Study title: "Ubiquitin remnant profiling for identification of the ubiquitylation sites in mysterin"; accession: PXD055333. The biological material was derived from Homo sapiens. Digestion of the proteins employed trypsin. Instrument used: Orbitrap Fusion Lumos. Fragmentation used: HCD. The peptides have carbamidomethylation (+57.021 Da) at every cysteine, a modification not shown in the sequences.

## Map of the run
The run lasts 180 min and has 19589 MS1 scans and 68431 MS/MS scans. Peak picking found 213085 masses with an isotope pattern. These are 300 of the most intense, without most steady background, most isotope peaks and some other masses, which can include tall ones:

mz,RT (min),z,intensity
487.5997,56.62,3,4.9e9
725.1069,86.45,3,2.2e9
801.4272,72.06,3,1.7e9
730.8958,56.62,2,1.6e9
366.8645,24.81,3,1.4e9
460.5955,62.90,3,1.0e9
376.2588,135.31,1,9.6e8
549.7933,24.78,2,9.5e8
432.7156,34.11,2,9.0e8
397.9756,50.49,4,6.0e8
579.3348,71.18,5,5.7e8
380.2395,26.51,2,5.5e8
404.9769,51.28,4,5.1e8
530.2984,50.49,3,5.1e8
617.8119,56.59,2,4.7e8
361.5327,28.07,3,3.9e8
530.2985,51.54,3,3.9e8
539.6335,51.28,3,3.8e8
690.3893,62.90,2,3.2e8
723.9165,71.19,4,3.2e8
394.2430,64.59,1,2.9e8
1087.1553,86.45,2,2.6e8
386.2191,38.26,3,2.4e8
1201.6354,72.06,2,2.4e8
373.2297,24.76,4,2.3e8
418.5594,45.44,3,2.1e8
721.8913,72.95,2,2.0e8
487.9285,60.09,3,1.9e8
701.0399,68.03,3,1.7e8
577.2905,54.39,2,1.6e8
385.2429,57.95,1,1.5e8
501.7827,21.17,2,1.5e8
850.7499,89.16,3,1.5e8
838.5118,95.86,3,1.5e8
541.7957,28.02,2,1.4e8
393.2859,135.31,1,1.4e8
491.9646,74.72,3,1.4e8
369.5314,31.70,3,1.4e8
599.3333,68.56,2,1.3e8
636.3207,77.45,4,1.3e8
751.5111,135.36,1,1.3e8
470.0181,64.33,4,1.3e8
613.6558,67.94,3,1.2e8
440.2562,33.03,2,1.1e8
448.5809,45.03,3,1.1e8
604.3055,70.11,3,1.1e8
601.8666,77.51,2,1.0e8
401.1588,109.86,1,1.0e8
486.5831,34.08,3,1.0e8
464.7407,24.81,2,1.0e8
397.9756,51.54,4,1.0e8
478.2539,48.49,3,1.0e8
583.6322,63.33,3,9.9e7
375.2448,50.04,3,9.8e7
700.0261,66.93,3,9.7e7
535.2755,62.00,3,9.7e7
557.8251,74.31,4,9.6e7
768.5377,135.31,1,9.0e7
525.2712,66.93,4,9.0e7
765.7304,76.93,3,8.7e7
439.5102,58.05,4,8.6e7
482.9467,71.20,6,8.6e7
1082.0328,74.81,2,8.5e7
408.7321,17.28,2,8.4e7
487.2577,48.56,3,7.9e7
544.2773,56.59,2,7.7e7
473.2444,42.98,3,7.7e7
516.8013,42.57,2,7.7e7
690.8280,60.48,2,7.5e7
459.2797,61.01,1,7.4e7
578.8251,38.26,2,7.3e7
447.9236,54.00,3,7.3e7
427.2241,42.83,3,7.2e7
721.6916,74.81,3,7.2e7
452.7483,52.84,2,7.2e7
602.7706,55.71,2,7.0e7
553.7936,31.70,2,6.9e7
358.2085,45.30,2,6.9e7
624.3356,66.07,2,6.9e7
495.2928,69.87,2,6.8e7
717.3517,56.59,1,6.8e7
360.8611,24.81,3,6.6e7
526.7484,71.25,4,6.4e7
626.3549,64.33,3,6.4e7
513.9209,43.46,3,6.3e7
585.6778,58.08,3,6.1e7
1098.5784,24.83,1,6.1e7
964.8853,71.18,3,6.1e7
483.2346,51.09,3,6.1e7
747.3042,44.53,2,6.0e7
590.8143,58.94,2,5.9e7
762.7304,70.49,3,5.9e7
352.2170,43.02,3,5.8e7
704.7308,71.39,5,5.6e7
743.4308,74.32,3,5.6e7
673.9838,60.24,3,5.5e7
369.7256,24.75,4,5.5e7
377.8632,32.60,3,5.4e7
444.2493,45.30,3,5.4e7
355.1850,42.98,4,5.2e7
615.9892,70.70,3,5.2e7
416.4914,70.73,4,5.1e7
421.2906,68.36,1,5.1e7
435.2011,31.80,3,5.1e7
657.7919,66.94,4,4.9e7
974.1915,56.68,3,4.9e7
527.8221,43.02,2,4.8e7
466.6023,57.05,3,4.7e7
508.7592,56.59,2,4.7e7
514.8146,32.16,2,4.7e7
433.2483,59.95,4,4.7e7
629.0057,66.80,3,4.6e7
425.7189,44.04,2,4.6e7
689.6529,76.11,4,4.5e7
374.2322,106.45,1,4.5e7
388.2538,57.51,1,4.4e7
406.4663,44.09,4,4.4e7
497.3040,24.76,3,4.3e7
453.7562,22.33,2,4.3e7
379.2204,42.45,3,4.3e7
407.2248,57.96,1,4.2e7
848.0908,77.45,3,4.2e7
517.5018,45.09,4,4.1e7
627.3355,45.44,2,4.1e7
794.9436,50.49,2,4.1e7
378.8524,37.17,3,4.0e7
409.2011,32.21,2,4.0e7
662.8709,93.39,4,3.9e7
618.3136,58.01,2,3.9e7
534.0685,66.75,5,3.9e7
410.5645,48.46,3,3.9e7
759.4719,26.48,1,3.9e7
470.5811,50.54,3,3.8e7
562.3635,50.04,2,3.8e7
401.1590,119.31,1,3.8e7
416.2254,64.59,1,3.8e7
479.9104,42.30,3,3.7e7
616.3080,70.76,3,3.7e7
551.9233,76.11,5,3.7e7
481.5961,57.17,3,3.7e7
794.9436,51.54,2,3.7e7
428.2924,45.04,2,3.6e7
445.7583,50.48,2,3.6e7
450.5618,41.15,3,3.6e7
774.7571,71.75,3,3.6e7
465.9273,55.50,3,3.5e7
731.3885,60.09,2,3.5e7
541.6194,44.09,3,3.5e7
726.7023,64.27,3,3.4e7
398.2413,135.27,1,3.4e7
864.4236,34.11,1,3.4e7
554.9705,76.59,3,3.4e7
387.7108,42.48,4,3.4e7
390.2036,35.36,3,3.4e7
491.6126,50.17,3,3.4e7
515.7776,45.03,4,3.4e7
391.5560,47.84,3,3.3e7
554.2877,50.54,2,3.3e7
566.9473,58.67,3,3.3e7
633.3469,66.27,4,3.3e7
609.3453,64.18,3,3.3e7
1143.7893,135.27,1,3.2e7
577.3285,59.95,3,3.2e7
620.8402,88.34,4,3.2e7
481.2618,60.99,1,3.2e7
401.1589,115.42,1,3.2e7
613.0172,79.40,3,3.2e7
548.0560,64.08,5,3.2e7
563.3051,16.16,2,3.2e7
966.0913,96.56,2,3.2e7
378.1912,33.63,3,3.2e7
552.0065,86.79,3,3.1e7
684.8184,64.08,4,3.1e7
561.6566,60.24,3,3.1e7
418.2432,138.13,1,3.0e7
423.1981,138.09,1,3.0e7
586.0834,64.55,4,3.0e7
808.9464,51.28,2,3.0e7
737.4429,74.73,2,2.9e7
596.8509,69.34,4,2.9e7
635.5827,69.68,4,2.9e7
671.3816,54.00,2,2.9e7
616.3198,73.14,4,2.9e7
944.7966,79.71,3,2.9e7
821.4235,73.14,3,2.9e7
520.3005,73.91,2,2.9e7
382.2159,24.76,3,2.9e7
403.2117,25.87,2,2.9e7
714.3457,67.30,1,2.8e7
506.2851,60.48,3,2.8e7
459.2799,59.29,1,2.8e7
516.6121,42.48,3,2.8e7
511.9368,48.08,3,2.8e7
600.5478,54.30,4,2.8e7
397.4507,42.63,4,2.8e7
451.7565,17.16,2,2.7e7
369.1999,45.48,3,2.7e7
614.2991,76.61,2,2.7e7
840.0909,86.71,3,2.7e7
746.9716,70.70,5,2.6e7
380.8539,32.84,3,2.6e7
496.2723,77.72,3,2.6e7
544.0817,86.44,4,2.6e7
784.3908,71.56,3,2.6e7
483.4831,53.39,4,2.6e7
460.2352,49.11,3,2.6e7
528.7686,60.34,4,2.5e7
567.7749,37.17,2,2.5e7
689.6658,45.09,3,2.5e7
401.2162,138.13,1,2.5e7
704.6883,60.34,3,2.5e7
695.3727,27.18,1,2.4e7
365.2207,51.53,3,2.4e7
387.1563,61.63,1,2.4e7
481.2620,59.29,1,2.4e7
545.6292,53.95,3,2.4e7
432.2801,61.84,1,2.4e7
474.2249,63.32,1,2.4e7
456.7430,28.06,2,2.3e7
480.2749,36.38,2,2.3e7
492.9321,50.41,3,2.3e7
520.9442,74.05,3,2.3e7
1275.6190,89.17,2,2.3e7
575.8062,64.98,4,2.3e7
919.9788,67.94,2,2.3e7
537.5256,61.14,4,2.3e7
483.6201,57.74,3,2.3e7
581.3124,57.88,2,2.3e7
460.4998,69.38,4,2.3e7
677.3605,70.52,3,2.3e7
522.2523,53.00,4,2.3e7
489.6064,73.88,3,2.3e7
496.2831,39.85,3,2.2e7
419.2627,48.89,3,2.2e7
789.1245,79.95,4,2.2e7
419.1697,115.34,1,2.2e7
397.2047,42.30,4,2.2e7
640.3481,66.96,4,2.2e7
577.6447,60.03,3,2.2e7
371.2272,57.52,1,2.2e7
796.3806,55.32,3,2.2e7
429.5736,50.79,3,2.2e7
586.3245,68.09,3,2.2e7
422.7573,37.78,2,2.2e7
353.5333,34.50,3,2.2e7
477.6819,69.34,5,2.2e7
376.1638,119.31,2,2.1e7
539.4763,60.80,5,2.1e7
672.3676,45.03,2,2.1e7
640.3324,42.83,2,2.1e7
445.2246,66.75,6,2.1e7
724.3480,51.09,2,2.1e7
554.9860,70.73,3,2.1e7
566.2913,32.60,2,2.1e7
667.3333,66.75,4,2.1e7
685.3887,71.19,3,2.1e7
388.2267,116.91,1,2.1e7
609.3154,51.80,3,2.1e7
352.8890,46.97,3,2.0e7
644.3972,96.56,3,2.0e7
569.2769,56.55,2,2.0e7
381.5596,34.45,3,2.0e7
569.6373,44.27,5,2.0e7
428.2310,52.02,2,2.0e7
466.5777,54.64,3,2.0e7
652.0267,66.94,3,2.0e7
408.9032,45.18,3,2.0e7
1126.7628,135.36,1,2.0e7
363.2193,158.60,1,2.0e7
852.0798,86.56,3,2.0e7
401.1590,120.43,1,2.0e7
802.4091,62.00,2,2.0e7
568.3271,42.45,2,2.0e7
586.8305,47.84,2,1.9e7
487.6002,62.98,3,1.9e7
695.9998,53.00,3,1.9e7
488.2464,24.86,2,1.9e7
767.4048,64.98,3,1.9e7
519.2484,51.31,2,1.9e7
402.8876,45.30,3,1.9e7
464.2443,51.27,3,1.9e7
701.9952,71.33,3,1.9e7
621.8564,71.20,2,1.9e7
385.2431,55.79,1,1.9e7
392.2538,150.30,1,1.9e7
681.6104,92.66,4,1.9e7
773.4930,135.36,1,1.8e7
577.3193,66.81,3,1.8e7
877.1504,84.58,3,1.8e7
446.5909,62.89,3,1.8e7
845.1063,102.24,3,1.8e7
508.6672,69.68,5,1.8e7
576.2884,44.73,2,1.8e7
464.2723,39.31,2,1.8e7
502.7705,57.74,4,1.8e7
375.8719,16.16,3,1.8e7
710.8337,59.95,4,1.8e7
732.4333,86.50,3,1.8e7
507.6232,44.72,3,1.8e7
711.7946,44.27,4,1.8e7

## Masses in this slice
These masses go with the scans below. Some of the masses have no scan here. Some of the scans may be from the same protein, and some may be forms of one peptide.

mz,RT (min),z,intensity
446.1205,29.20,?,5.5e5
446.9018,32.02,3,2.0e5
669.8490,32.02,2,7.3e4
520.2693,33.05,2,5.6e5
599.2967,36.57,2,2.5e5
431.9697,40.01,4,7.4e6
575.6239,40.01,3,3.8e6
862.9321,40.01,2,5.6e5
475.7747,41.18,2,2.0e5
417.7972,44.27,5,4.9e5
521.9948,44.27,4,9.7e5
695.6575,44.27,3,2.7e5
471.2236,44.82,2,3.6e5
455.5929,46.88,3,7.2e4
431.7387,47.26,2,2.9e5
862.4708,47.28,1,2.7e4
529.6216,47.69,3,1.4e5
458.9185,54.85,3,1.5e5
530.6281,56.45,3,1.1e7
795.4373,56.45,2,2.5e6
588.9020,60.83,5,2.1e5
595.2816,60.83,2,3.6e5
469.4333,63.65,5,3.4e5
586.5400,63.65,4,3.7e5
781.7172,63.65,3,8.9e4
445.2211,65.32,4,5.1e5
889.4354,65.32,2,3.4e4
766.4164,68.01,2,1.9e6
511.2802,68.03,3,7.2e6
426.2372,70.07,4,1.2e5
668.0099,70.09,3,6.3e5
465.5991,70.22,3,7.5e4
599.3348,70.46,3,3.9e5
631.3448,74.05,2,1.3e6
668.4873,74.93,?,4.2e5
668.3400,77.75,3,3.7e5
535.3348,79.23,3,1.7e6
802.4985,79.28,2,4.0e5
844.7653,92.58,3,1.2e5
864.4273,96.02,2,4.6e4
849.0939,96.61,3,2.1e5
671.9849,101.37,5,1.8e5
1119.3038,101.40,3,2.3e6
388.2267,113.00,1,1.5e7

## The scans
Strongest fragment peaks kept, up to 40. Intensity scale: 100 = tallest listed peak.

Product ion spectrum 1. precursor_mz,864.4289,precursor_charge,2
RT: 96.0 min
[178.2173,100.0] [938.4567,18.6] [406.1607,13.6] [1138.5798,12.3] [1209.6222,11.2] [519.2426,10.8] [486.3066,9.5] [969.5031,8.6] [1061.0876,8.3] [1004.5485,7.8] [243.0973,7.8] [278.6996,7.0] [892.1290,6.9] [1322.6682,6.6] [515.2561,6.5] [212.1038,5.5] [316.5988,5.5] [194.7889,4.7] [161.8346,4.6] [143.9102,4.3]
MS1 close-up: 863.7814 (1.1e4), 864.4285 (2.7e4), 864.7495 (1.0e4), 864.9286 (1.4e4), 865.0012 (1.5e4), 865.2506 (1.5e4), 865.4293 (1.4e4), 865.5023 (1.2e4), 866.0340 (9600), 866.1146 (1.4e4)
Match: (+42.01)-AEYLASIFGTEK(+114.04)DK 0.85
From: Splicing factor U2AF 35 kDa subunit (U2AF1, Q01081) (or a close relative)
Marked peaks: 243.0973 -> b2, 406.1607 -> b3, 519.2426 -> b4, 938.4567 -> y7, 1138.5798 -> y9, 1209.6222 -> y10

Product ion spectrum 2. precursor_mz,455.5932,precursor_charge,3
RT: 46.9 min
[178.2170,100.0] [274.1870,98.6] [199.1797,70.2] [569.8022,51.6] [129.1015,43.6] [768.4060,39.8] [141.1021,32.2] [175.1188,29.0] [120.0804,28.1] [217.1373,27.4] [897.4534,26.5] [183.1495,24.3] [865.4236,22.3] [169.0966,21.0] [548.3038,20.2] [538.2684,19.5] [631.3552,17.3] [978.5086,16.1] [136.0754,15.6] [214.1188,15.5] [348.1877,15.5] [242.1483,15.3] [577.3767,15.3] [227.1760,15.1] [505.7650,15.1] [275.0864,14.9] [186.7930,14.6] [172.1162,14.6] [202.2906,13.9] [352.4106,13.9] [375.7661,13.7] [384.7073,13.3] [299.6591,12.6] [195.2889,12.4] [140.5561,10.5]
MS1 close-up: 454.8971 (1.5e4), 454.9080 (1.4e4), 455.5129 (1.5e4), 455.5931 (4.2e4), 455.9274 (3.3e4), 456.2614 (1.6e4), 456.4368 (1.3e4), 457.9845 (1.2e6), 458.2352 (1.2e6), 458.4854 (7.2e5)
Match: LLGALEHK(+114.04)DVR 0.99
From: Phosphatidylinositol N-acetylglucosaminyltransferase subunit A (PIGA, P37287)
Marked peaks: 175.1188 -> y1, 199.1797 -> a2, 227.1760 -> b2, 242.1483 -> LGA internal, 274.1870 -> y2, 384.7073 -> y5++, 505.7650 -> y7++, 569.8022 -> y9++, 631.3552 -> y4, 768.4060 -> y5, 897.4534 -> y6

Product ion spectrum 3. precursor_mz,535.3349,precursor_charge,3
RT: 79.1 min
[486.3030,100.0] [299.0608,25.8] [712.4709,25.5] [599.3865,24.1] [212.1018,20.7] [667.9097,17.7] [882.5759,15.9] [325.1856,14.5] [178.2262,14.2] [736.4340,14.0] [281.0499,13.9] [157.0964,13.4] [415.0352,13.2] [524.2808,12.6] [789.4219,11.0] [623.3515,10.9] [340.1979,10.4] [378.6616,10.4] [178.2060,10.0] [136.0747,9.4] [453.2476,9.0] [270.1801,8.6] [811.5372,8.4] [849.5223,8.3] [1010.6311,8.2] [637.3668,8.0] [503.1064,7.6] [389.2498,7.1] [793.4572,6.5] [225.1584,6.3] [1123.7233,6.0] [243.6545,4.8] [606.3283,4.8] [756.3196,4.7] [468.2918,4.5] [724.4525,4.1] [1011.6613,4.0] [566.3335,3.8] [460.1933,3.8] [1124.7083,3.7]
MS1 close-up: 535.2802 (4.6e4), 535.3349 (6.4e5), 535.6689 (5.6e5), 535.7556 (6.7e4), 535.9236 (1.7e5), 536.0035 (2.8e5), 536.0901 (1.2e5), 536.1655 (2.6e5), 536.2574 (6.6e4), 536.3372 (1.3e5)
Match: GVLPNIQAVLLPK(+114.04)K 0.90; GVLPNIQAVLLPKK(+114.04) 0.05
Localization is not certain.
From: Histone H2AX (H2AX, P16104) (or a close relative)
Marked peaks under the best match: 157.0964 -> b2, 212.1018 -> PN internal, 243.6545 -> y3++, 270.1801 -> b3, 325.1856 -> LPN internal, 340.1979 -> PK(+114.04) internal, 389.2498 -> y2, 453.2476 -> PNIQ internal, 468.2918 -> y3-H2O, 486.3030 -> y3, 524.2808 -> PNIQA internal, 599.3865 -> y4, 623.3515 -> PNIQAV internal, 667.9097 -> y11++, 712.4709 -> y5, 724.4525 -> y12++, 793.4572 -> b8, 811.5372 -> y6, 882.5759 -> y7, 1010.6311 -> y8, 1123.7233 -> y9

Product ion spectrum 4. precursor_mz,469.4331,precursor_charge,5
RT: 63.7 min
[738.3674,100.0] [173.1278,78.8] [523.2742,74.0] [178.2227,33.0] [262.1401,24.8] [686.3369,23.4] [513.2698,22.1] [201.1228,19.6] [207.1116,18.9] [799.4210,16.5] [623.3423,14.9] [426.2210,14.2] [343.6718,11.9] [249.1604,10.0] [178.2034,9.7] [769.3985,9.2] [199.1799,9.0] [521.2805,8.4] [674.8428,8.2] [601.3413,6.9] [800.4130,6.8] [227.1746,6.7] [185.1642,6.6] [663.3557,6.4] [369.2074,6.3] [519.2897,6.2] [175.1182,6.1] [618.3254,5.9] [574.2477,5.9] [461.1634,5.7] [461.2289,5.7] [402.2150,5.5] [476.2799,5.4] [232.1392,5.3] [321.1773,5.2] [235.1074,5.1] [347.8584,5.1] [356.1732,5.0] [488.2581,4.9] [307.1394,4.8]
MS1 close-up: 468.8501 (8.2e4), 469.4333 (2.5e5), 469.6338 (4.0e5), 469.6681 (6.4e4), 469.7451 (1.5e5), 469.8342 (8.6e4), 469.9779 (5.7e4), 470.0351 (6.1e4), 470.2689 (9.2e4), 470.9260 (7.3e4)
Match: MKVELCSFSGYK(+114.04)IYPGHGR 0.99
From: Large ribosomal subunit protein eL24 (RPL24, P83731)
Marked peaks: 175.1182 -> y1, 232.1392 -> y2, 262.1401 -> y5++, 343.6718 -> y6++, 347.8584 -> y8+++, 402.2150 -> y9+++, 426.2210 -> y4, 488.2581 -> b4, 519.2897 -> YK(+114.04)I internal, 521.2805 -> y8++, 523.2742 -> y5, 601.3413 -> b5, 674.8428 -> y11++, 686.3369 -> y6, 799.4210 -> y7

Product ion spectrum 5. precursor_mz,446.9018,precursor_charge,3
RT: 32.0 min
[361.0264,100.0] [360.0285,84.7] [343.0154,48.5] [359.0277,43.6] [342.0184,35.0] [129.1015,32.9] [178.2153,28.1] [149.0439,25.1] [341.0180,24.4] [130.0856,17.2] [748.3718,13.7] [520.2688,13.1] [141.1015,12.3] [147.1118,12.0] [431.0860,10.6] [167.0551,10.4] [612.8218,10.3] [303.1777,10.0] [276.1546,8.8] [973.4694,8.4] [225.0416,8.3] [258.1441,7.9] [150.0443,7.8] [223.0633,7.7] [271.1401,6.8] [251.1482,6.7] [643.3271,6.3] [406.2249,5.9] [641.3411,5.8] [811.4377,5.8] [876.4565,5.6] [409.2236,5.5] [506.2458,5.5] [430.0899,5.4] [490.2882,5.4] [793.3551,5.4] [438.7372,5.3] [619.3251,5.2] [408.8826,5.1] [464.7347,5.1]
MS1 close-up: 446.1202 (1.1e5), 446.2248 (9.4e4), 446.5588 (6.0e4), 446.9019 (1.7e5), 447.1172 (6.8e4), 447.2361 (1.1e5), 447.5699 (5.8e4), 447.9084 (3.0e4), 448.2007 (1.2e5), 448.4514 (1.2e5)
Match: GK(+114.04)YKEETIEK 0.90
From: Large ribosomal subunit protein uL24 (RPL26, P61254)
Marked peaks: 129.1015 -> y1-H2O, 130.0856 -> y1-NH3, 147.1118 -> y1, 258.1441 -> y2-H2O, 276.1546 -> y2, 438.7372 -> y7++, 490.2882 -> y4, 520.2688 -> y8++, 619.3251 -> y5, 641.3411 -> y9++, 748.3718 -> y6, 876.4565 -> y7

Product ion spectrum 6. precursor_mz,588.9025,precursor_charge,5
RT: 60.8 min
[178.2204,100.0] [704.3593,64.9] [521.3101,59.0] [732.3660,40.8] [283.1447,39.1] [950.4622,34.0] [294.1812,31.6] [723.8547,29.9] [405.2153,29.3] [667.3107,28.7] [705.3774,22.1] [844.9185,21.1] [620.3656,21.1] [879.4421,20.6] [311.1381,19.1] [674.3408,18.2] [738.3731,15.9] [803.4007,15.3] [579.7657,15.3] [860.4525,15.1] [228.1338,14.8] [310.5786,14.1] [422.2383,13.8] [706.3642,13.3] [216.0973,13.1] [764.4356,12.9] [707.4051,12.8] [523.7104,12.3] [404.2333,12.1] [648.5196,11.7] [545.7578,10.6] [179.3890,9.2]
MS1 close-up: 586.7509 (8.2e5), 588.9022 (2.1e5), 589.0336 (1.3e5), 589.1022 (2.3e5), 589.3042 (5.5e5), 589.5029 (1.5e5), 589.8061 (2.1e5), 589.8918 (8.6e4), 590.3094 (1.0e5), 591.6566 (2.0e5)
Match: EGVK(+114.04)TENNDHINLKVAGQDGSVVQFK 0.70; EGVKTENNDHINLK(+114.04)VAGQDGSVVQFK 0.20
Localization is not certain.
From: Small ubiquitin-related modifier 2 (SUMO2, P61956)
Marked peaks under the best match: 228.1338 -> VAG internal, 294.1812 -> y2, 405.2153 -> y3-NH3, 422.2383 -> y3, 521.3101 -> y4, 620.3656 -> y5, 667.3107 -> b11-H2O++, 707.4051 -> y6, 764.4356 -> y7, 844.9185 -> b14-H2O++, 879.4421 -> y8

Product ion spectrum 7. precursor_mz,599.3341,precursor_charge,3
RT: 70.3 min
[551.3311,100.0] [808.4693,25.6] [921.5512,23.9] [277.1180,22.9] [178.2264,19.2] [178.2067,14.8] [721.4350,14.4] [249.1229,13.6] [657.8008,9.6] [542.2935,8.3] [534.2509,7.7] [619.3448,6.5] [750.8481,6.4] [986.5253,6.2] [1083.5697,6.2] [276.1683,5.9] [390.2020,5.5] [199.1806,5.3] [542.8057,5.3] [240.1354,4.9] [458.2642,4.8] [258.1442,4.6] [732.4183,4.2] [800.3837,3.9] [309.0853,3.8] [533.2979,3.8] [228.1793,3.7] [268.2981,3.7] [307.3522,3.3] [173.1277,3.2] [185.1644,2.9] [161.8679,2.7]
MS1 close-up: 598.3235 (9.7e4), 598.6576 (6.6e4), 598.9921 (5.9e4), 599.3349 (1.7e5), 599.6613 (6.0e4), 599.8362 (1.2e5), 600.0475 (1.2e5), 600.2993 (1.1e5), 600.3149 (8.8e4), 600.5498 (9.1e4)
Match: no reliable match

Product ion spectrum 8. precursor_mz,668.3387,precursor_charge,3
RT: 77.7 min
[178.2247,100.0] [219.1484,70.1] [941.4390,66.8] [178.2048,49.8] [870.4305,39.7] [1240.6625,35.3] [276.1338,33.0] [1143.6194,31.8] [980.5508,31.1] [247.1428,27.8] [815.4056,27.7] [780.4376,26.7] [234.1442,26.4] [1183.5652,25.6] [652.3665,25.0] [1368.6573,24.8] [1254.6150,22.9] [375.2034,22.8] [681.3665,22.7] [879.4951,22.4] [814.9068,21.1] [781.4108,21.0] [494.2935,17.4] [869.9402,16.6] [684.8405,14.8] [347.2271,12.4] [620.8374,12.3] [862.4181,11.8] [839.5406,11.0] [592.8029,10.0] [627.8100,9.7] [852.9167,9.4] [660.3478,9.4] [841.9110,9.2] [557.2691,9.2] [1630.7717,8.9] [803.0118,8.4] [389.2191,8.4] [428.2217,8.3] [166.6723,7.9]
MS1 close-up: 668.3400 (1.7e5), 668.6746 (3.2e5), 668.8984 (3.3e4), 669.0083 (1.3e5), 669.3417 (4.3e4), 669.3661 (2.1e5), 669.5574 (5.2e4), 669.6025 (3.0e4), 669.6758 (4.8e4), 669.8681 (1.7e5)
Match: VFQFLNAK(+114.04)CESAFLSK 0.99
From: Large ribosomal subunit protein eL24 (RPL24, P83731)
Marked peaks: 219.1484 -> a2, 234.1442 -> y2, 247.1428 -> b2, 276.1338 -> FQ internal, 347.2271 -> y3, 375.2034 -> b3, 389.2191 -> QFL internal, 428.2217 -> NAK(+114.04) internal, 494.2935 -> y4, 627.8100 -> y10++, 652.3665 -> y6, 684.8405 -> y11++, 781.4108 -> y7, 814.9068 -> y13++, 815.4056 -> y13++ 13C, 869.9402 -> y14-H2O++, 870.4305 -> y14-NH3++, 941.4390 -> y8, 1183.5652 -> y9, 1254.6150 -> y10, 1368.6573 -> y11

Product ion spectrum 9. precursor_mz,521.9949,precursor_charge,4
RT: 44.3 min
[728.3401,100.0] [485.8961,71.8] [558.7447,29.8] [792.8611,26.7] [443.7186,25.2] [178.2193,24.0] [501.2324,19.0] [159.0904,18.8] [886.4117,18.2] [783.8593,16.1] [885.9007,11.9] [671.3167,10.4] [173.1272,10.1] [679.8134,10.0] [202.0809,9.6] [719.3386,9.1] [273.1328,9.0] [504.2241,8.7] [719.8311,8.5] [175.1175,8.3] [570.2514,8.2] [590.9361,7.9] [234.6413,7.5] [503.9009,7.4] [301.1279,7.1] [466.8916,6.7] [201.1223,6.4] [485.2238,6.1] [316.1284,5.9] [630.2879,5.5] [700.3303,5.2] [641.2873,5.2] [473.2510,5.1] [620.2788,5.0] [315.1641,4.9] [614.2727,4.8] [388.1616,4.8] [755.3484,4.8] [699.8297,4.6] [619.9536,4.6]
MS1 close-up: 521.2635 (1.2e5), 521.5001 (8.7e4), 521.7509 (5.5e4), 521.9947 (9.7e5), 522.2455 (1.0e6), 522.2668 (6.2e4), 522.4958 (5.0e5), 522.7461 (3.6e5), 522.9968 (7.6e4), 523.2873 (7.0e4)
Match: LSNWEPK(+114.04)DDAMSEHRR 0.99
From: Baculoviral IAP repeat-containing protein 2 (BIRC2, Q13490)
Marked peaks: 159.0904 -> imm. W, 173.1272 -> a2, 175.1175 -> y1, 201.1223 -> b2, 202.0809 -> SN internal, 234.6413 -> y3++, 273.1328 -> NW-CO internal, 301.1279 -> NW internal, 315.1641 -> b3, 316.1284 -> WE internal, 388.1616 -> SNW internal, 443.7186 -> y7++, 485.8961 -> y11+++, 501.2324 -> y8++, 558.7447 -> y9++, 570.2514 -> PK(+114.04)DD internal, 590.9361 -> y13+++, 630.2879 -> b5, 641.2873 -> PK(+114.04)DDA internal, 679.8134 -> y10++, 719.3386 -> y11-H2O++, 719.8311 -> y11-NH3++, 728.3401 -> y11++, 783.8593 -> y12-H2O++, 792.8611 -> y12++, 885.9007 -> y13++

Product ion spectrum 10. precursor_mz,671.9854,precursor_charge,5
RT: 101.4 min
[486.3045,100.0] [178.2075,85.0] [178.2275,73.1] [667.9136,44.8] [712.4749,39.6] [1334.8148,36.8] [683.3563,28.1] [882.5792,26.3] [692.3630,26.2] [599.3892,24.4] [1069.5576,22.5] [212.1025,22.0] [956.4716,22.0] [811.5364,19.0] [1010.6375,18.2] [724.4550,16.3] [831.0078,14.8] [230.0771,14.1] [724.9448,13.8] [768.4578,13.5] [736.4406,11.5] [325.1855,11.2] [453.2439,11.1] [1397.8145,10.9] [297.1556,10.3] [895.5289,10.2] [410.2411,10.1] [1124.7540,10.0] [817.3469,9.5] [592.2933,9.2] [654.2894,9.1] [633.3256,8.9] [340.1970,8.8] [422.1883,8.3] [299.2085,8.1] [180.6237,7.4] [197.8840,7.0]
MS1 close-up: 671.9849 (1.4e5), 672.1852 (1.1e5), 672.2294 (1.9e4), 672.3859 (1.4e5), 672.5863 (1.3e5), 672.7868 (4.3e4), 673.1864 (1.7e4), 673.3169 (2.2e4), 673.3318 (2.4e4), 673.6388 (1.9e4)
Compared with scan 3, the neutral mass is about 1751.91 Da heavier. The peaks in common include scan 3's y3, y4, y5, y6, y7, y8, y11++ and y12++.
Match: NDEELNKLLGGVTIAQGGVLPNIQAVLLPK(+114.04)K 0.95
From: Histone H2AX (H2AX, P16104) (or a close relative)
Marked peaks: 212.1025 -> PN internal, 230.0771 -> b2, 325.1855 -> LPN internal, 340.1970 -> PK(+114.04) internal, 453.2439 -> PNIQ internal, 486.3045 -> y3, 592.2933 -> b11++, 599.3892 -> y4, 633.3256 -> b12-NH3++, 667.9136 -> y11++, 683.3563 -> b13-H2O++, 692.3630 -> b13++, 712.4749 -> y5, 724.4550 -> y12++, 811.5364 -> y6, 831.0078 -> y15++, 882.5792 -> y7, 956.4716 -> b8, 1010.6375 -> y8, 1069.5576 -> b9, 1334.8148 -> y11

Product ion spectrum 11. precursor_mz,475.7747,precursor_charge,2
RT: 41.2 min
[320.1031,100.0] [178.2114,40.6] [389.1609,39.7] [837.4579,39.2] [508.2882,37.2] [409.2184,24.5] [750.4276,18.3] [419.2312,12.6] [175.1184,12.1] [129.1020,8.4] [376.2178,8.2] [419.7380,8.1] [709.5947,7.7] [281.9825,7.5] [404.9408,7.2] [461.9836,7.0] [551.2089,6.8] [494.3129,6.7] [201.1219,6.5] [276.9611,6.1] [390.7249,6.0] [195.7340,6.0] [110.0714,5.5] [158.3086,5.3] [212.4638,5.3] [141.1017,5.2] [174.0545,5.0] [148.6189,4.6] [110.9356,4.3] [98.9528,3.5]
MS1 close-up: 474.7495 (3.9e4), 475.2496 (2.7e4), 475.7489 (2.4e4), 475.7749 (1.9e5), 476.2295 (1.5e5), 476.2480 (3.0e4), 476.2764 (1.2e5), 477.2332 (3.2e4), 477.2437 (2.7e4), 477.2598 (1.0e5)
Match: LSK(+114.04)VSFR 0.99
From: Epiplakin (EPPK1, P58107)
Marked peaks: 175.1184 -> y1, 201.1219 -> b2, 409.2184 -> y3, 419.2312 -> y6++, 508.2882 -> y4, 750.4276 -> y5, 837.4579 -> y6

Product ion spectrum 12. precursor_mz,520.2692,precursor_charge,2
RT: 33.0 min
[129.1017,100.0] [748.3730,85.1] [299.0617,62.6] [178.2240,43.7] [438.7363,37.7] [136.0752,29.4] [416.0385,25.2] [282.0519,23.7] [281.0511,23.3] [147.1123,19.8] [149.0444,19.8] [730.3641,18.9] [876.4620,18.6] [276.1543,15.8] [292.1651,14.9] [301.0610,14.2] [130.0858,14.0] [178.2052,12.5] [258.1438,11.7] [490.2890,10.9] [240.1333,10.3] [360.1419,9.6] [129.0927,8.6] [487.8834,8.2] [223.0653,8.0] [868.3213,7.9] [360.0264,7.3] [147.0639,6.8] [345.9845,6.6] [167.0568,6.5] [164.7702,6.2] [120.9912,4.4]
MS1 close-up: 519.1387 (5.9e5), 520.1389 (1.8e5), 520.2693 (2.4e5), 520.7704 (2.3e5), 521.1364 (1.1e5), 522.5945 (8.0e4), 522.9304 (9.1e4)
Compared with scan 5, the neutral mass is about 299.16 Da lighter. Recurring here: that scan's y1, y2, y4, y6, y7 and y7++.
Match: YKEETIEK 0.99
From: Large ribosomal subunit protein uL24 (RPL26, P61254)
Marked peaks: 129.1017 -> y1-H2O, 130.0858 -> y1-NH3, 136.0752 -> imm. Y, 147.1123 -> y1, 258.1438 -> y2-H2O, 276.1543 -> y2, 292.1651 -> b2, 360.1419 -> EET internal, 438.7363 -> y7++, 490.2890 -> y4, 730.3641 -> y6-H2O, 748.3730 -> y6, 876.4620 -> y7

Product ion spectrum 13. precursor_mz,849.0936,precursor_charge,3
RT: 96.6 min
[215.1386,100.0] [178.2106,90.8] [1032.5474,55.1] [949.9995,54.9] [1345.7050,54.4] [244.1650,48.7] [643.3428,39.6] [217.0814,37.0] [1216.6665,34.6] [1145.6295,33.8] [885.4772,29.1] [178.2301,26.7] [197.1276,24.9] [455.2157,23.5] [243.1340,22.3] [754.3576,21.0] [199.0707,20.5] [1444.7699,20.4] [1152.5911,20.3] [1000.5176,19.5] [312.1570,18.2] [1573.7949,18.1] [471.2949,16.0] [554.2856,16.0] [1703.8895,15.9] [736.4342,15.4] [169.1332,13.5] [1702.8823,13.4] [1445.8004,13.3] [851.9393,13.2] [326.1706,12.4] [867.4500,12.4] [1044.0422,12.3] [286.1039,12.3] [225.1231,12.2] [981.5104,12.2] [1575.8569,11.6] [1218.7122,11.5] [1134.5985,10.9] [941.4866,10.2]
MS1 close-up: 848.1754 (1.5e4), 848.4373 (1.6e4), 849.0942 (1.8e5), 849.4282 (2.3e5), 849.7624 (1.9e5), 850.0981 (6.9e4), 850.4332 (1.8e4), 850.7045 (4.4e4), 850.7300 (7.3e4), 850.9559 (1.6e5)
Match: EISESTPVEEVEALFK(+114.04)GDNLPK 0.99
From: La-related protein 4B (LARP4B, Q92615)
Marked peaks: 169.1332 -> PV-CO internal, 197.1276 -> PV internal, 199.0707 -> SE-H2O internal, 215.1386 -> a2, 217.0814 -> SE internal, 225.1231 -> b2-H2O, 243.1340 -> b2, 244.1650 -> y2, 312.1570 -> b3-H2O, 326.1706 -> PVE internal, 455.2157 -> PVEE internal, 471.2949 -> y4, 554.2856 -> PVEEV internal, 643.3428 -> y6, 851.9393 -> y14++, 885.4772 -> y7, 941.4866 -> y16-NH3++, 949.9995 -> y16++, 1000.5176 -> y17++, 1032.5474 -> y8, 1044.0422 -> y18++, 1145.6295 -> y9, 1216.6665 -> y10, 1345.7050 -> y11, 1444.7699 -> y12, 1573.7949 -> y13, 1702.8823 -> y14, 1703.8895 -> y14 13C

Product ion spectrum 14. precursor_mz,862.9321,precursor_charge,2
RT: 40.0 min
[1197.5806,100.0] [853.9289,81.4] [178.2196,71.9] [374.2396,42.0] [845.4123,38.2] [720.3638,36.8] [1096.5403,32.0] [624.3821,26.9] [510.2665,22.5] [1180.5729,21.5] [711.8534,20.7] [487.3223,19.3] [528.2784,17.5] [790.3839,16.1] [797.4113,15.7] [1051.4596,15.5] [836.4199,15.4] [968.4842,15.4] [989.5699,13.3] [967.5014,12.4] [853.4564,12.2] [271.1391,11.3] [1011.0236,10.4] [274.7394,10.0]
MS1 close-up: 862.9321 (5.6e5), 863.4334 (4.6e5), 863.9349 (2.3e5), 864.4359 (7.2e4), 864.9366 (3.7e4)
Match: EGVK(+114.04)TENNDHINLK 0.99
From: Small ubiquitin-related modifier 2 (SUMO2, P61956)
Marked peaks: 374.2396 -> y3, 487.3223 -> y4, 510.2665 -> b4-H2O, 528.2784 -> b4, 624.3821 -> y5, 711.8534 -> y11-NH3++, 720.3638 -> y11++, 836.4199 -> y7-NH3, 853.4564 -> y7, 853.9289 -> p-H2O++, 967.5014 -> y8, 1096.5403 -> y9, 1180.5729 -> y10-NH3, 1197.5806 -> y10

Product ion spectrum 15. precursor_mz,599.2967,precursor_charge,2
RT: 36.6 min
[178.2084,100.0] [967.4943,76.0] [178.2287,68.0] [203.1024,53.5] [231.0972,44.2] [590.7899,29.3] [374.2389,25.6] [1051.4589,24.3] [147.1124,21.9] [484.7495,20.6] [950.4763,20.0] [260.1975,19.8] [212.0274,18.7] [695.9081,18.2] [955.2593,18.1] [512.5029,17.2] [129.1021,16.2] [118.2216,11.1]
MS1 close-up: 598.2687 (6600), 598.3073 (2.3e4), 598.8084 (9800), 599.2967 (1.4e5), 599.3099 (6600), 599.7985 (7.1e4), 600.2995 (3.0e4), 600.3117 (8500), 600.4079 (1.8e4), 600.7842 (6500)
Match: TENNDHINLK 0.90
From: Small ubiquitin-related modifier 2 (SUMO2, P61956)
Marked peaks: 129.1021 -> y1-H2O, 147.1124 -> y1, 203.1024 -> a2, 231.0972 -> b2, 260.1975 -> y2, 374.2389 -> y3, 950.4763 -> y8-NH3, 967.4943 -> y8

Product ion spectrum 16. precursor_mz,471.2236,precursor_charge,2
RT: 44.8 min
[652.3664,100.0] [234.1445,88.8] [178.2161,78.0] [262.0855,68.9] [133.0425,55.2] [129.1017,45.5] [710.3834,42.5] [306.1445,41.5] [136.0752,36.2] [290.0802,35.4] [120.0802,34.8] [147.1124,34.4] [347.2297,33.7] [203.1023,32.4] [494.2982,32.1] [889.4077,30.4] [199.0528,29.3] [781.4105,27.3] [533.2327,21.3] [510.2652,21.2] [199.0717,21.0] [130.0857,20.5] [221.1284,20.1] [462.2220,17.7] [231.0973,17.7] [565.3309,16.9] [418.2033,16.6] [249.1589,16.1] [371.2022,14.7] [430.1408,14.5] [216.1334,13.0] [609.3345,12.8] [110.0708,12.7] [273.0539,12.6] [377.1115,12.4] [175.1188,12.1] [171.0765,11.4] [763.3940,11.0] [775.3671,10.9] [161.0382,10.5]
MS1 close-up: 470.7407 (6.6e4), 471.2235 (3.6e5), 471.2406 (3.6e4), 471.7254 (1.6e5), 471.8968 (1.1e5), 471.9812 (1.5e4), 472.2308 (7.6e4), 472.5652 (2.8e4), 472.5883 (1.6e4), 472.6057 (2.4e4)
Compared with scan 8, this peptide measures about 1061.56 Da lighter. Recurring here: scan 8's y2, y3, y4, y6 and y7.
Match: CESAFLSK 0.99
From: Large ribosomal subunit protein eL24 (RPL24, P83731)
Marked peaks: 120.0802 -> imm. F, 129.1017 -> y1-H2O, 130.0857 -> y1-NH3, 133.0425 -> a1, 147.1124 -> y1, 216.1334 -> y2-H2O, 234.1445 -> y2, 262.0855 -> a2, 290.0802 -> b2, 306.1445 -> SAF internal, 347.2297 -> y3, 377.1115 -> b3, 430.1408 -> b4-H2O, 462.2220 -> p-H2O++, 494.2982 -> y4, 565.3309 -> y5, 652.3664 -> y6, 763.3940 -> y7-H2O, 781.4105 -> y7

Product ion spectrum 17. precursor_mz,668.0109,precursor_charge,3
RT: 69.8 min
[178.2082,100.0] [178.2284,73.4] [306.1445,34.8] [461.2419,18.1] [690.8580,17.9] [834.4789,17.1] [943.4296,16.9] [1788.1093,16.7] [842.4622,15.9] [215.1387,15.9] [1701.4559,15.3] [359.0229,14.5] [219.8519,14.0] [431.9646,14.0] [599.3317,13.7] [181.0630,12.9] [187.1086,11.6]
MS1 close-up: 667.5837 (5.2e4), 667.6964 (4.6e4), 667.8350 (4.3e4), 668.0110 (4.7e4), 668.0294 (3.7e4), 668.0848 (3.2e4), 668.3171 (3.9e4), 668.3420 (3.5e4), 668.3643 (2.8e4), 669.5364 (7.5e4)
Match: RPTEICADPQFIIGGATR 0.60
From: Calpain-2 catalytic subunit (CAPN2, P17655), if the peptide is right
Marked peaks: 461.2419 -> y5, 834.4789 -> y8, 943.4296 -> b8

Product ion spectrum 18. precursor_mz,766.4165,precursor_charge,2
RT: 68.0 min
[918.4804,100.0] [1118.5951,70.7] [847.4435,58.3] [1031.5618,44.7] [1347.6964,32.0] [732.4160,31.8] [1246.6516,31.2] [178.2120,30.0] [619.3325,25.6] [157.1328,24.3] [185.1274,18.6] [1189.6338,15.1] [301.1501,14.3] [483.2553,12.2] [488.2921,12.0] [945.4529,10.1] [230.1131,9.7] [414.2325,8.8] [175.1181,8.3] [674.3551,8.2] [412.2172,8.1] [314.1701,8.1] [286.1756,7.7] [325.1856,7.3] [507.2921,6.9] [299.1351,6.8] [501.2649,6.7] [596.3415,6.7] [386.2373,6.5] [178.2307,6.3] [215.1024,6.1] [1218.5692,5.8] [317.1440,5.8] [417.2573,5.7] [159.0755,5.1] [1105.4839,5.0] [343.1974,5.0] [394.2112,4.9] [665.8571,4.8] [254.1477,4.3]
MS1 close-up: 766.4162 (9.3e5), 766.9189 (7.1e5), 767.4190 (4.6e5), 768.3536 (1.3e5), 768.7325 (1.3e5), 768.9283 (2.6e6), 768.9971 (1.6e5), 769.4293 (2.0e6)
Match: AITGASLADIMAK(+114.04)R 0.99
From: Large ribosomal subunit protein eL24 (RPL24, P83731)
Marked peaks: 157.1328 -> a2, 159.0755 -> TG internal, 175.1181 -> y1, 185.1274 -> b2, 230.1131 -> TGA internal, 286.1756 -> b3, 317.1440 -> TGAS internal, 325.1856 -> b4-H2O, 343.1974 -> b4, 386.2373 -> a5, 414.2325 -> b5, 417.2573 -> y2, 483.2553 -> b6-H2O, 488.2921 -> y3, 501.2649 -> b6, 596.3415 -> b7-H2O, 619.3325 -> y4, 674.3551 -> y12++, 732.4160 -> y5, 847.4435 -> y6, 918.4804 -> y7, 1031.5618 -> y8, 1118.5951 -> y9, 1189.6338 -> y10, 1246.6516 -> y11, 1347.6964 -> y12

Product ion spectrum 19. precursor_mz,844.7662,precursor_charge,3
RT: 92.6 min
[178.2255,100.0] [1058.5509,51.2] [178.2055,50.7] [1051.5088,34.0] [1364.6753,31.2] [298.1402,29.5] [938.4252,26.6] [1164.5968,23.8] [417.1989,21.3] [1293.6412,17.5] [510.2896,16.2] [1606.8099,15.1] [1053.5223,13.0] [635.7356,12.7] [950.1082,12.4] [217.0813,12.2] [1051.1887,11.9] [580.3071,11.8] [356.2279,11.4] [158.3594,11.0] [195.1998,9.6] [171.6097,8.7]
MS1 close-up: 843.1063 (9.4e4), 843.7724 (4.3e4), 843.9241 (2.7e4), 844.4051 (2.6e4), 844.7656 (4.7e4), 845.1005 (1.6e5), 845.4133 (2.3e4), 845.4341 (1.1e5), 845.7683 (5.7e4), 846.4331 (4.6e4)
Match: DTVTPGELLK(+114.04)AEIIDQDLYER 0.90
From: Epiplakin (EPPK1, P58107)
Marked peaks: 217.0813 -> b2, 298.1402 -> b3-H2O, 356.2279 -> LK(+114.04) internal, 417.1989 -> b4, 510.2896 -> PGELL internal, 580.3071 -> y4, 938.4252 -> y7, 1051.5088 -> y8, 1058.5509 -> y17++, 1164.5968 -> y9, 1293.6412 -> y10, 1364.6753 -> y11, 1606.8099 -> y12

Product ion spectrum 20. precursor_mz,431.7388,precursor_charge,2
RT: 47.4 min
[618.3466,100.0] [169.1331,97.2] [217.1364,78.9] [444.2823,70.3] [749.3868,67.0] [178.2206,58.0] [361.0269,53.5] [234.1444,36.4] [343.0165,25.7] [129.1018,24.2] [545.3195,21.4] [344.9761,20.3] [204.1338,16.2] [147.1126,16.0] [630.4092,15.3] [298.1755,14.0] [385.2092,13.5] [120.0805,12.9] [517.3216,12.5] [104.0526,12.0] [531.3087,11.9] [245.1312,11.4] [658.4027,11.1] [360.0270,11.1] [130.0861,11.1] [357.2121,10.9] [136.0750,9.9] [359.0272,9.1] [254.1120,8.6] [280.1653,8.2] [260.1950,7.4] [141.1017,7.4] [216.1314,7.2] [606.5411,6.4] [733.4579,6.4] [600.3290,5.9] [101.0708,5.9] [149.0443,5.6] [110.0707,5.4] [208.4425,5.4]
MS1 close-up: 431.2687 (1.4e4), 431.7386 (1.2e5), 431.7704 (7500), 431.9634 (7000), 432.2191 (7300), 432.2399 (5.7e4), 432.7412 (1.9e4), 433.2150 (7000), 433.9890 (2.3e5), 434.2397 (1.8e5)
Match: IMSSPLSK 0.99
From: Large ribosomal subunit protein uL24 (RPL26, P61254) (or a close relative)
Marked peaks: 104.0526 -> imm. M, 129.1018 -> y1-H2O, 130.0861 -> y1-NH3, 147.1126 -> y1, 216.1314 -> y2-H2O, 217.1364 -> a2, 234.1444 -> y2, 245.1312 -> b2, 280.1653 -> SPL-H2O internal, 298.1755 -> SPL internal, 385.2092 -> SSPL internal, 444.2823 -> y4, 531.3087 -> y5, 600.3290 -> y6-H2O, 618.3466 -> y6, 749.3868 -> y7

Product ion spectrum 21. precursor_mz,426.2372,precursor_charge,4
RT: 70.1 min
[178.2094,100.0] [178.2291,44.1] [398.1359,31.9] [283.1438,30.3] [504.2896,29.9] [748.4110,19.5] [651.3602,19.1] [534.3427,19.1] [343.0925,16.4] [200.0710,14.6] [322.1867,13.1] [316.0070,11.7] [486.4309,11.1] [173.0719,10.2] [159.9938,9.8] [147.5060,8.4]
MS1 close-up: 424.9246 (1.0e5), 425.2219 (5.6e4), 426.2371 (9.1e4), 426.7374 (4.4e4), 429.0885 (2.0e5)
Match: LAHLVLFCPFSK(+114.04)R 0.90
From: Divergent protein kinase domain 1B (DIPK1B, Q5VUD6)
Marked peaks: 322.1867 -> b3, 504.2896 -> y3, 534.3427 -> b5, 651.3602 -> y4, 748.4110 -> y5

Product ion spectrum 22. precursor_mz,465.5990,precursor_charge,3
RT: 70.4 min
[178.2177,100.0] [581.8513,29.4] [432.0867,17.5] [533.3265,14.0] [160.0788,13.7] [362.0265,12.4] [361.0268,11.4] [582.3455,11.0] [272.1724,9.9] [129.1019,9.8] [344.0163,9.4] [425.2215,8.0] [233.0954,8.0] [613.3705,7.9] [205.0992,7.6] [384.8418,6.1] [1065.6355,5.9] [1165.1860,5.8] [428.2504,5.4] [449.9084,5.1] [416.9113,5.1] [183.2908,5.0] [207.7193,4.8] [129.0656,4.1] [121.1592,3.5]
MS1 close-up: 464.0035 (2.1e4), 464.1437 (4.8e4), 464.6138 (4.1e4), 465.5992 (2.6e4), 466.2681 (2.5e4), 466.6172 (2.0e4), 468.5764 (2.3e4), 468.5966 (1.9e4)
Match: MTPPIK(+114.04)DLLPR 0.99
From: Splicing factor 3B subunit 1 (SF3B1, O75533)
Marked peaks: 205.0992 -> a2, 233.0954 -> b2, 272.1724 -> y2, 428.2504 -> y6++, 533.3265 -> y8++, 581.8513 -> y9++, 613.3705 -> y5, 1065.6355 -> y8

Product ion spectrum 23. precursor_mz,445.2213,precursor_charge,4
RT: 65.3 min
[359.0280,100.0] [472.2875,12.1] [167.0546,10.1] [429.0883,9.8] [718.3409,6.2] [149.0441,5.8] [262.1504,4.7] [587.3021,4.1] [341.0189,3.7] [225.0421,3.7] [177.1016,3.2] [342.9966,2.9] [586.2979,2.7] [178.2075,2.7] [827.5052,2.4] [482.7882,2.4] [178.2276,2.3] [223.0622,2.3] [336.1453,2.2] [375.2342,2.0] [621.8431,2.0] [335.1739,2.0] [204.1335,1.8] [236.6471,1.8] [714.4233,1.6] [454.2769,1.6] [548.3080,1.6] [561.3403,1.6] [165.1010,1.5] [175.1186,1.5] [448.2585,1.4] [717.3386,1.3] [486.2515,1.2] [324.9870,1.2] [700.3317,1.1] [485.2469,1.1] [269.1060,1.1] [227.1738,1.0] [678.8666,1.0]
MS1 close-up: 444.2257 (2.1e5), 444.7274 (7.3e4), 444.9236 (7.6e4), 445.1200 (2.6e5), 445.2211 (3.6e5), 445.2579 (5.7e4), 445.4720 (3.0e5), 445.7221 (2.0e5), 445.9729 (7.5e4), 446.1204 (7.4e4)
Match: GGFCNFMHLK(+114.04)PISR 0.99
From: Splicing factor U2AF 35 kDa subunit (U2AF1, Q01081)
Marked peaks: 175.1186 -> y1, 236.6471 -> y4++, 262.1504 -> y2, 375.2342 -> y3, 454.2769 -> y4-H2O, 472.2875 -> y4, 482.7882 -> y7++, 548.3080 -> y8++, 621.8431 -> y9++, 678.8666 -> y10++, 714.4233 -> y5, 827.5052 -> y6

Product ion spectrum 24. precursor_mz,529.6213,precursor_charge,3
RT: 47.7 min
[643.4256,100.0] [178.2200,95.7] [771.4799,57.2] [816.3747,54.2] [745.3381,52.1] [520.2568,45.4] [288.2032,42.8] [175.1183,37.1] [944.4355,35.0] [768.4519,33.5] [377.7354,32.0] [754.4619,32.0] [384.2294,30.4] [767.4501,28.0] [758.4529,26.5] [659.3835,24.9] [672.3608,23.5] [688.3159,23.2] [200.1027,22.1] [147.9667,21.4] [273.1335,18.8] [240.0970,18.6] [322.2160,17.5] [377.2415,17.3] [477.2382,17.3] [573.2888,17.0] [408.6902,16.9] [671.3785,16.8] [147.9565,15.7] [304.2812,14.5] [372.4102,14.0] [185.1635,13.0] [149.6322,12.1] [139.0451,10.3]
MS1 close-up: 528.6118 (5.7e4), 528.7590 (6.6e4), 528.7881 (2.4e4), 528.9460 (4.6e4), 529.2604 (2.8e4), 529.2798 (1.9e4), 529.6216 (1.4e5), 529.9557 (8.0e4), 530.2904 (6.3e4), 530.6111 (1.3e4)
Match: EVESNGSLQK(+114.04)LIR 0.70
From: Calpain-2 catalytic subunit (CAPN2, P17655), if the peptide is right
Marked peaks: 175.1183 -> y1, 288.2032 -> y2, 322.2160 -> y4++, 377.7354 -> y5-NH3++, 643.4256 -> y4, 754.4619 -> y5-NH3, 771.4799 -> y5, 816.3747 -> b8, 944.4355 -> b9

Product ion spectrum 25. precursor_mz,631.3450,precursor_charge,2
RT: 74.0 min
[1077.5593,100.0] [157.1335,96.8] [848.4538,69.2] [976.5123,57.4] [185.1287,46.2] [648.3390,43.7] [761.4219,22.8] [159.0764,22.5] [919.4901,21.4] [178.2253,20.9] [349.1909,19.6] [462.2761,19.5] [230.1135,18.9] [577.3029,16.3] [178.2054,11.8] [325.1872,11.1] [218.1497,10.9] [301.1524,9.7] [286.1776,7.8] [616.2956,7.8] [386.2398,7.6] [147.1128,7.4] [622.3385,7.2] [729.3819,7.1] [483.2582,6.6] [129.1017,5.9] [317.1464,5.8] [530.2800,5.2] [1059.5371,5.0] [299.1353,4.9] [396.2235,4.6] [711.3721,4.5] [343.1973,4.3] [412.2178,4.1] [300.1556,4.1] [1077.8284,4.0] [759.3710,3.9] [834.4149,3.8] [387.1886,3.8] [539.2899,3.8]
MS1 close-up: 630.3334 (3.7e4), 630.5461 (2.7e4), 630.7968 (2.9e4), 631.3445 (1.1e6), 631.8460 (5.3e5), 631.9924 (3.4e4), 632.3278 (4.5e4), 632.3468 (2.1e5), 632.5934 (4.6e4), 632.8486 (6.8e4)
Against scan 18, the neutral mass is about 270.14 Da lighter. Recurring here: that scan's b2, b3 and b4. Moved by the same mass: scan 18's y2 to 147.1128 (y1 here), y3 to 218.1497 (y2 here), y4 to 349.1909 (y3 here), y5 to 462.2761 (y4 here), y6 to 577.3029 (y5 here).
Match: AITGASLADIMAK 0.99
From: Large ribosomal subunit protein eL24 (RPL24, P83731)
Marked peaks: 129.1017 -> y1-H2O, 147.1128 -> y1, 157.1335 -> a2, 159.0764 -> TG internal, 185.1287 -> b2, 218.1497 -> y2, 230.1135 -> TGA internal, 286.1776 -> b3, 300.1556 -> LAD internal, 317.1464 -> TGAS internal, 325.1872 -> b4-H2O, 343.1973 -> b4, 349.1909 -> y3, 387.1886 -> SLAD internal, 396.2235 -> b5-H2O, 462.2761 -> y4, 483.2582 -> b6-H2O, 530.2800 -> y11-H2O++, 577.3029 -> y5, 622.3385 -> p-H2O++, 648.3390 -> y6, 761.4219 -> y7, 848.4538 -> y8, 919.4901 -> y9, 976.5123 -> y10, 1077.5593 -> y11

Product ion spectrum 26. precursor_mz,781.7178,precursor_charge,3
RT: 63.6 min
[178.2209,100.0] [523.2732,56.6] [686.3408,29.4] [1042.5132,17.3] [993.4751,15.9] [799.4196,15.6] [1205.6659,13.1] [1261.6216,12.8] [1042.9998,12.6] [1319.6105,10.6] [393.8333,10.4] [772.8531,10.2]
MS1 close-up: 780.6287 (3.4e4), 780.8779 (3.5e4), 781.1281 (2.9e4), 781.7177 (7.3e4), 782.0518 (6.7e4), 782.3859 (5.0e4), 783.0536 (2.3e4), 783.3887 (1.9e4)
Same neutral mass as scan 4, in a different charge state and at about the same time. Recurring here: scan 4's y5, y6 and y7.
Match: MKVELCSFSGYK(+114.04)IYPGHGR 0.85
From: Large ribosomal subunit protein eL24 (RPL24, P83731)
Marked peaks: 523.2732 -> y5, 686.3408 -> y6, 772.8531 -> b12++, 799.4196 -> y7, 1042.5132 -> y17++, 1261.6216 -> y10

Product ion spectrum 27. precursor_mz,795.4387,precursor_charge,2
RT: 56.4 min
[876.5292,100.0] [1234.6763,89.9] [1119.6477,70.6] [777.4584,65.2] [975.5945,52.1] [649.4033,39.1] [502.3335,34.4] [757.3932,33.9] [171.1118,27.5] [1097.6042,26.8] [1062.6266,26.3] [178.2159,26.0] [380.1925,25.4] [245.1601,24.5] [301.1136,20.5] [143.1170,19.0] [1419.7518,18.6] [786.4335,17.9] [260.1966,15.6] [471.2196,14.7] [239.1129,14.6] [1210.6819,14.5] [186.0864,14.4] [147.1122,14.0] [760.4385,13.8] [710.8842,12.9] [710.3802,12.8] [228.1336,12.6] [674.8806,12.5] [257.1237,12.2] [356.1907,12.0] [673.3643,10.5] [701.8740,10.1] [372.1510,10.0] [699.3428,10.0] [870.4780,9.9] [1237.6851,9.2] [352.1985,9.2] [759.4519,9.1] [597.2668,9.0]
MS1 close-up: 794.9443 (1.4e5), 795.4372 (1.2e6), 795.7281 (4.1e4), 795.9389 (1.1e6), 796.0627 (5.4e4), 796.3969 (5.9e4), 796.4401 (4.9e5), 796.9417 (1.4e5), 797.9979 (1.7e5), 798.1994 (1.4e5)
Match: VAGQDGSVVQFK(+114.04)IK 0.99
From: Small ubiquitin-related modifier 2 (SUMO2, P61956) (or a close relative)
Marked peaks: 143.1170 -> a2, 147.1122 -> y1, 171.1118 -> b2, 186.0864 -> GQ internal, 228.1336 -> b3, 257.1237 -> AGQ internal, 260.1966 -> y2, 301.1136 -> GQD internal, 356.1907 -> b4, 372.1510 -> AGQD internal, 471.2196 -> b5, 502.3335 -> y3, 649.4033 -> y4, 701.8740 -> y12-NH3++, 710.3802 -> y12++, 710.8842 -> y12++ 13C, 760.4385 -> y5-NH3, 777.4584 -> y5, 786.4335 -> p-H2O++, 876.5292 -> y6, 975.5945 -> y7, 1062.6266 -> y8, 1119.6477 -> y9, 1234.6763 -> y10, 1419.7518 -> y12

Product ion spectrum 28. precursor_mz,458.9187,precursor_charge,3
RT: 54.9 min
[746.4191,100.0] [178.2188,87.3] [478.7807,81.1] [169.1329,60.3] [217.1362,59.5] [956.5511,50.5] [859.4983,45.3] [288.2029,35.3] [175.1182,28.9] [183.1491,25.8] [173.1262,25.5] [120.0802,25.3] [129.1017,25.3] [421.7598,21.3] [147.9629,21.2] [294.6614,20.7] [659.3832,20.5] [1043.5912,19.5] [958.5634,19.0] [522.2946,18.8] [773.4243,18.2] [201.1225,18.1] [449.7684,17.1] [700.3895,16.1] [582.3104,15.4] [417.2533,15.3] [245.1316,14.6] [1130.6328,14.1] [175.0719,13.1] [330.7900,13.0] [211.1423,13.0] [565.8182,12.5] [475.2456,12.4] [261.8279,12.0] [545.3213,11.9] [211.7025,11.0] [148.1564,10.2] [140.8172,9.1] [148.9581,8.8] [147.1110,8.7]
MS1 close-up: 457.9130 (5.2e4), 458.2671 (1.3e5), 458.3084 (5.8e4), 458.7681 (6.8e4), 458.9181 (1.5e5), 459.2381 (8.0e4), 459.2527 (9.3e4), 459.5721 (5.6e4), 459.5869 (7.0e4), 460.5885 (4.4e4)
Compared with scan 20, the neutral mass is about 512.27 Da heavier. Recurring here: scan 20's b2. Moved by the same mass: that scan's y1 to 659.3832 (y4 here), y2 to 746.4191 (y5 here), y4 to 956.5511 (y7 here), y5 to 1043.5912 (y8 here), y6 to 1130.6328 (y9 here).
Match: IMSSPLSK(+114.04)ELR 0.99
From: Large ribosomal subunit protein uL24 (RPL26, P61254) (or a close relative)
Marked peaks: 175.0719 -> SS internal, 175.1182 -> y1, 183.1491 -> PL-CO internal, 201.1225 -> LS internal, 211.1423 -> PL internal, 217.1362 -> a2, 245.1316 -> b2, 288.2029 -> y2, 478.7807 -> y7++, 522.2946 -> y8++, 565.8182 -> y9++, 659.3832 -> y4, 746.4191 -> y5, 859.4983 -> y6, 956.5511 -> y7, 1043.5912 -> y8, 1130.6328 -> y9

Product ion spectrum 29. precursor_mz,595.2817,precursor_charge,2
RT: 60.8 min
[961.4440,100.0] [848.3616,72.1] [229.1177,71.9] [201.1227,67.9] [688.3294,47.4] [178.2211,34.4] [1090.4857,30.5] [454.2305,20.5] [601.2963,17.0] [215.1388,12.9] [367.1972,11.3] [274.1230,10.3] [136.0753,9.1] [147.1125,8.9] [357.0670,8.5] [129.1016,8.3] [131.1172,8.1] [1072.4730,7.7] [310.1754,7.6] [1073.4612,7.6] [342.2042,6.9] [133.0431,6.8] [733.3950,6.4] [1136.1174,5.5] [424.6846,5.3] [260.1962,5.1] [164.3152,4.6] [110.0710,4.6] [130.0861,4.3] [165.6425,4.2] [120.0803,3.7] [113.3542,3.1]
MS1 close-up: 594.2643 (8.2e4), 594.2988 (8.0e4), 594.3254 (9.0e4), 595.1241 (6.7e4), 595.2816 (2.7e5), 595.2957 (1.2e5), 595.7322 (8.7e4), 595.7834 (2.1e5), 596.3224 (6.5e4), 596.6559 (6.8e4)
Match: VELCSFSGYK 0.99
From: Large ribosomal subunit protein eL24 (RPL24, P83731)
Marked peaks: 120.0803 -> imm. F, 129.1016 -> y1-H2O, 130.0861 -> y1-NH3, 133.0431 -> imm. C(cam), 136.0753 -> imm. Y, 147.1125 -> y1, 201.1227 -> a2, 229.1177 -> b2, 274.1230 -> LC internal, 310.1754 -> y2, 342.2042 -> b3, 367.1972 -> y3, 424.6846 -> y7++, 454.2305 -> y4, 601.2963 -> y5, 688.3294 -> y6, 848.3616 -> y7, 961.4440 -> y8, 1072.4730 -> y9-H2O, 1073.4612 -> y9-NH3, 1090.4857 -> y9

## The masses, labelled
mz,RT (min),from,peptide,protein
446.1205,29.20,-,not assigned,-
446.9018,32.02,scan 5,GK(+114.04)YKEETIEK,RPL26
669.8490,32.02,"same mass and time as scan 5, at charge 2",GK(+114.04)YKEETIEK,RPL26
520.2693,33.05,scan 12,YKEETIEK,RPL26
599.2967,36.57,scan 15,TENNDHINLK,SUMO2
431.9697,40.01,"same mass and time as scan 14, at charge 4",EGVK(+114.04)TENNDHINLK,SUMO2
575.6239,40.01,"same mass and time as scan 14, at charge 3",EGVK(+114.04)TENNDHINLK,SUMO2
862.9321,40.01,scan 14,EGVK(+114.04)TENNDHINLK,SUMO2
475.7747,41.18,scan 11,LSK(+114.04)VSFR,EPPK1
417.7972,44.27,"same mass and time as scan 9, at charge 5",LSNWEPK(+114.04)DDAMSEHRR,BIRC2
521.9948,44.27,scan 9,LSNWEPK(+114.04)DDAMSEHRR,BIRC2
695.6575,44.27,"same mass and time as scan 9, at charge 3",LSNWEPK(+114.04)DDAMSEHRR,BIRC2
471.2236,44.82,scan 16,CESAFLSK,RPL24
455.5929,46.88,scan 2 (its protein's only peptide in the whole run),LLGALEHK(+114.04)DVR,PIGA (rests on one peptide)
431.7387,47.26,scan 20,IMSSPLSK,RPL26 (or a close relative)
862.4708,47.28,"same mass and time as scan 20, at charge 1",IMSSPLSK,RPL26 (or a close relative)
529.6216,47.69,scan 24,EVESNGSLQK(+114.04)LIR (uncertain),"CAPN2, if the peptide is right"
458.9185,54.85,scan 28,IMSSPLSK(+114.04)ELR,RPL26 (or a close relative)
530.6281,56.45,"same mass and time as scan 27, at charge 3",VAGQDGSVVQFK(+114.04)IK,SUMO2 (or a close relative)
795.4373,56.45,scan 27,VAGQDGSVVQFK(+114.04)IK,SUMO2 (or a close relative)
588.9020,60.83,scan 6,EGVK(+114.04)TENNDHINLKVAGQDGSVVQFK (site uncertain),SUMO2
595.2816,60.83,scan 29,VELCSFSGYK,RPL24
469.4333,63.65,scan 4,MKVELCSFSGYK(+114.04)IYPGHGR,RPL24
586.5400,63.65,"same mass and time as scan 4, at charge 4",MKVELCSFSGYK(+114.04)IYPGHGR,RPL24
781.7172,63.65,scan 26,MKVELCSFSGYK(+114.04)IYPGHGR,RPL24
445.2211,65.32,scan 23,GGFCNFMHLK(+114.04)PISR,U2AF1
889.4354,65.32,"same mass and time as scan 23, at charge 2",GGFCNFMHLK(+114.04)PISR,U2AF1
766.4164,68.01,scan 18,AITGASLADIMAK(+114.04)R,RPL24
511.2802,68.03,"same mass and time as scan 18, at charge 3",AITGASLADIMAK(+114.04)R,RPL24
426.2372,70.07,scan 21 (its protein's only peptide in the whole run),LAHLVLFCPFSK(+114.04)R,DIPK1B (rests on one peptide)
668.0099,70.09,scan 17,RPTEICADPQFIIGGATR (uncertain),"CAPN2, if the peptide is right"
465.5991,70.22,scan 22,MTPPIK(+114.04)DLLPR,SF3B1
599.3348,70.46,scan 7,not assigned,-
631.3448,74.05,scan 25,AITGASLADIMAK,RPL24
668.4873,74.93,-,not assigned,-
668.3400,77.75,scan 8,VFQFLNAK(+114.04)CESAFLSK,RPL24
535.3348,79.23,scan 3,GVLPNIQAVLLPK(+114.04)K (site uncertain),H2AX (or a close relative)
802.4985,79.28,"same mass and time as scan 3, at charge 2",GVLPNIQAVLLPK(+114.04)K (site uncertain),H2AX (or a close relative)
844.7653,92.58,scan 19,DTVTPGELLK(+114.04)AEIIDQDLYER,EPPK1
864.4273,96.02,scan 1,(+42.01)-AEYLASIFGTEK(+114.04)DK,U2AF1 (or a close relative)
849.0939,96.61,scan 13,EISESTPVEEVEALFK(+114.04)GDNLPK,LARP4B
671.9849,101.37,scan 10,NDEELNKLLGGVTIAQGGVLPNIQAVLLPK(+114.04)K,H2AX (or a close relative)
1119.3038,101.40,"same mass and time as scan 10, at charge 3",NDEELNKLLGGVTIAQGGVLPNIQAVLLPK(+114.04)K,H2AX (or a close relative)
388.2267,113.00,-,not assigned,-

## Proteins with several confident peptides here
- Scans 1 and 23: 2 peptides of Splicing factor U2AF 35 kDa subunit (U2AF1, Q01081). These scans cover residues 2-15 and 166-179 of its 240 residues. 1 of the peptides could also come from a close relative.
- Scans 3 and 10: 2 peptides of Histone H2AX (H2AX, P16104). These scans cover residues 90-120 of its 143 residues. Each could also come from a close relative.
- Scans 4, 8, 16, 18, 25, 26 and 29: 6 peptides of Large ribosomal subunit protein eL24 (RPL24, P83731). These scans cover residues 1-19, 28-43 and 81-94 of its 157 residues.
- Scans 5, 12, 20 and 28: 4 peptides of Large ribosomal subunit protein uL24 (RPL26, P61254). These scans cover residues 29-39 and 133-142 of its 145 residues. 2 of the peptides could also come from a close relative.
- Scans 6, 14, 15 and 27: 4 peptides of Small ubiquitin-related modifier 2 (SUMO2, P61956). These scans cover residues 8-35 of its 95 residues. 1 of the peptides could also come from a close relative.
- Scans 11 and 19: 2 peptides of Epiplakin (EPPK1, P58107). These scans cover residues 565-585 and 2705-2711 of its 5088 residues.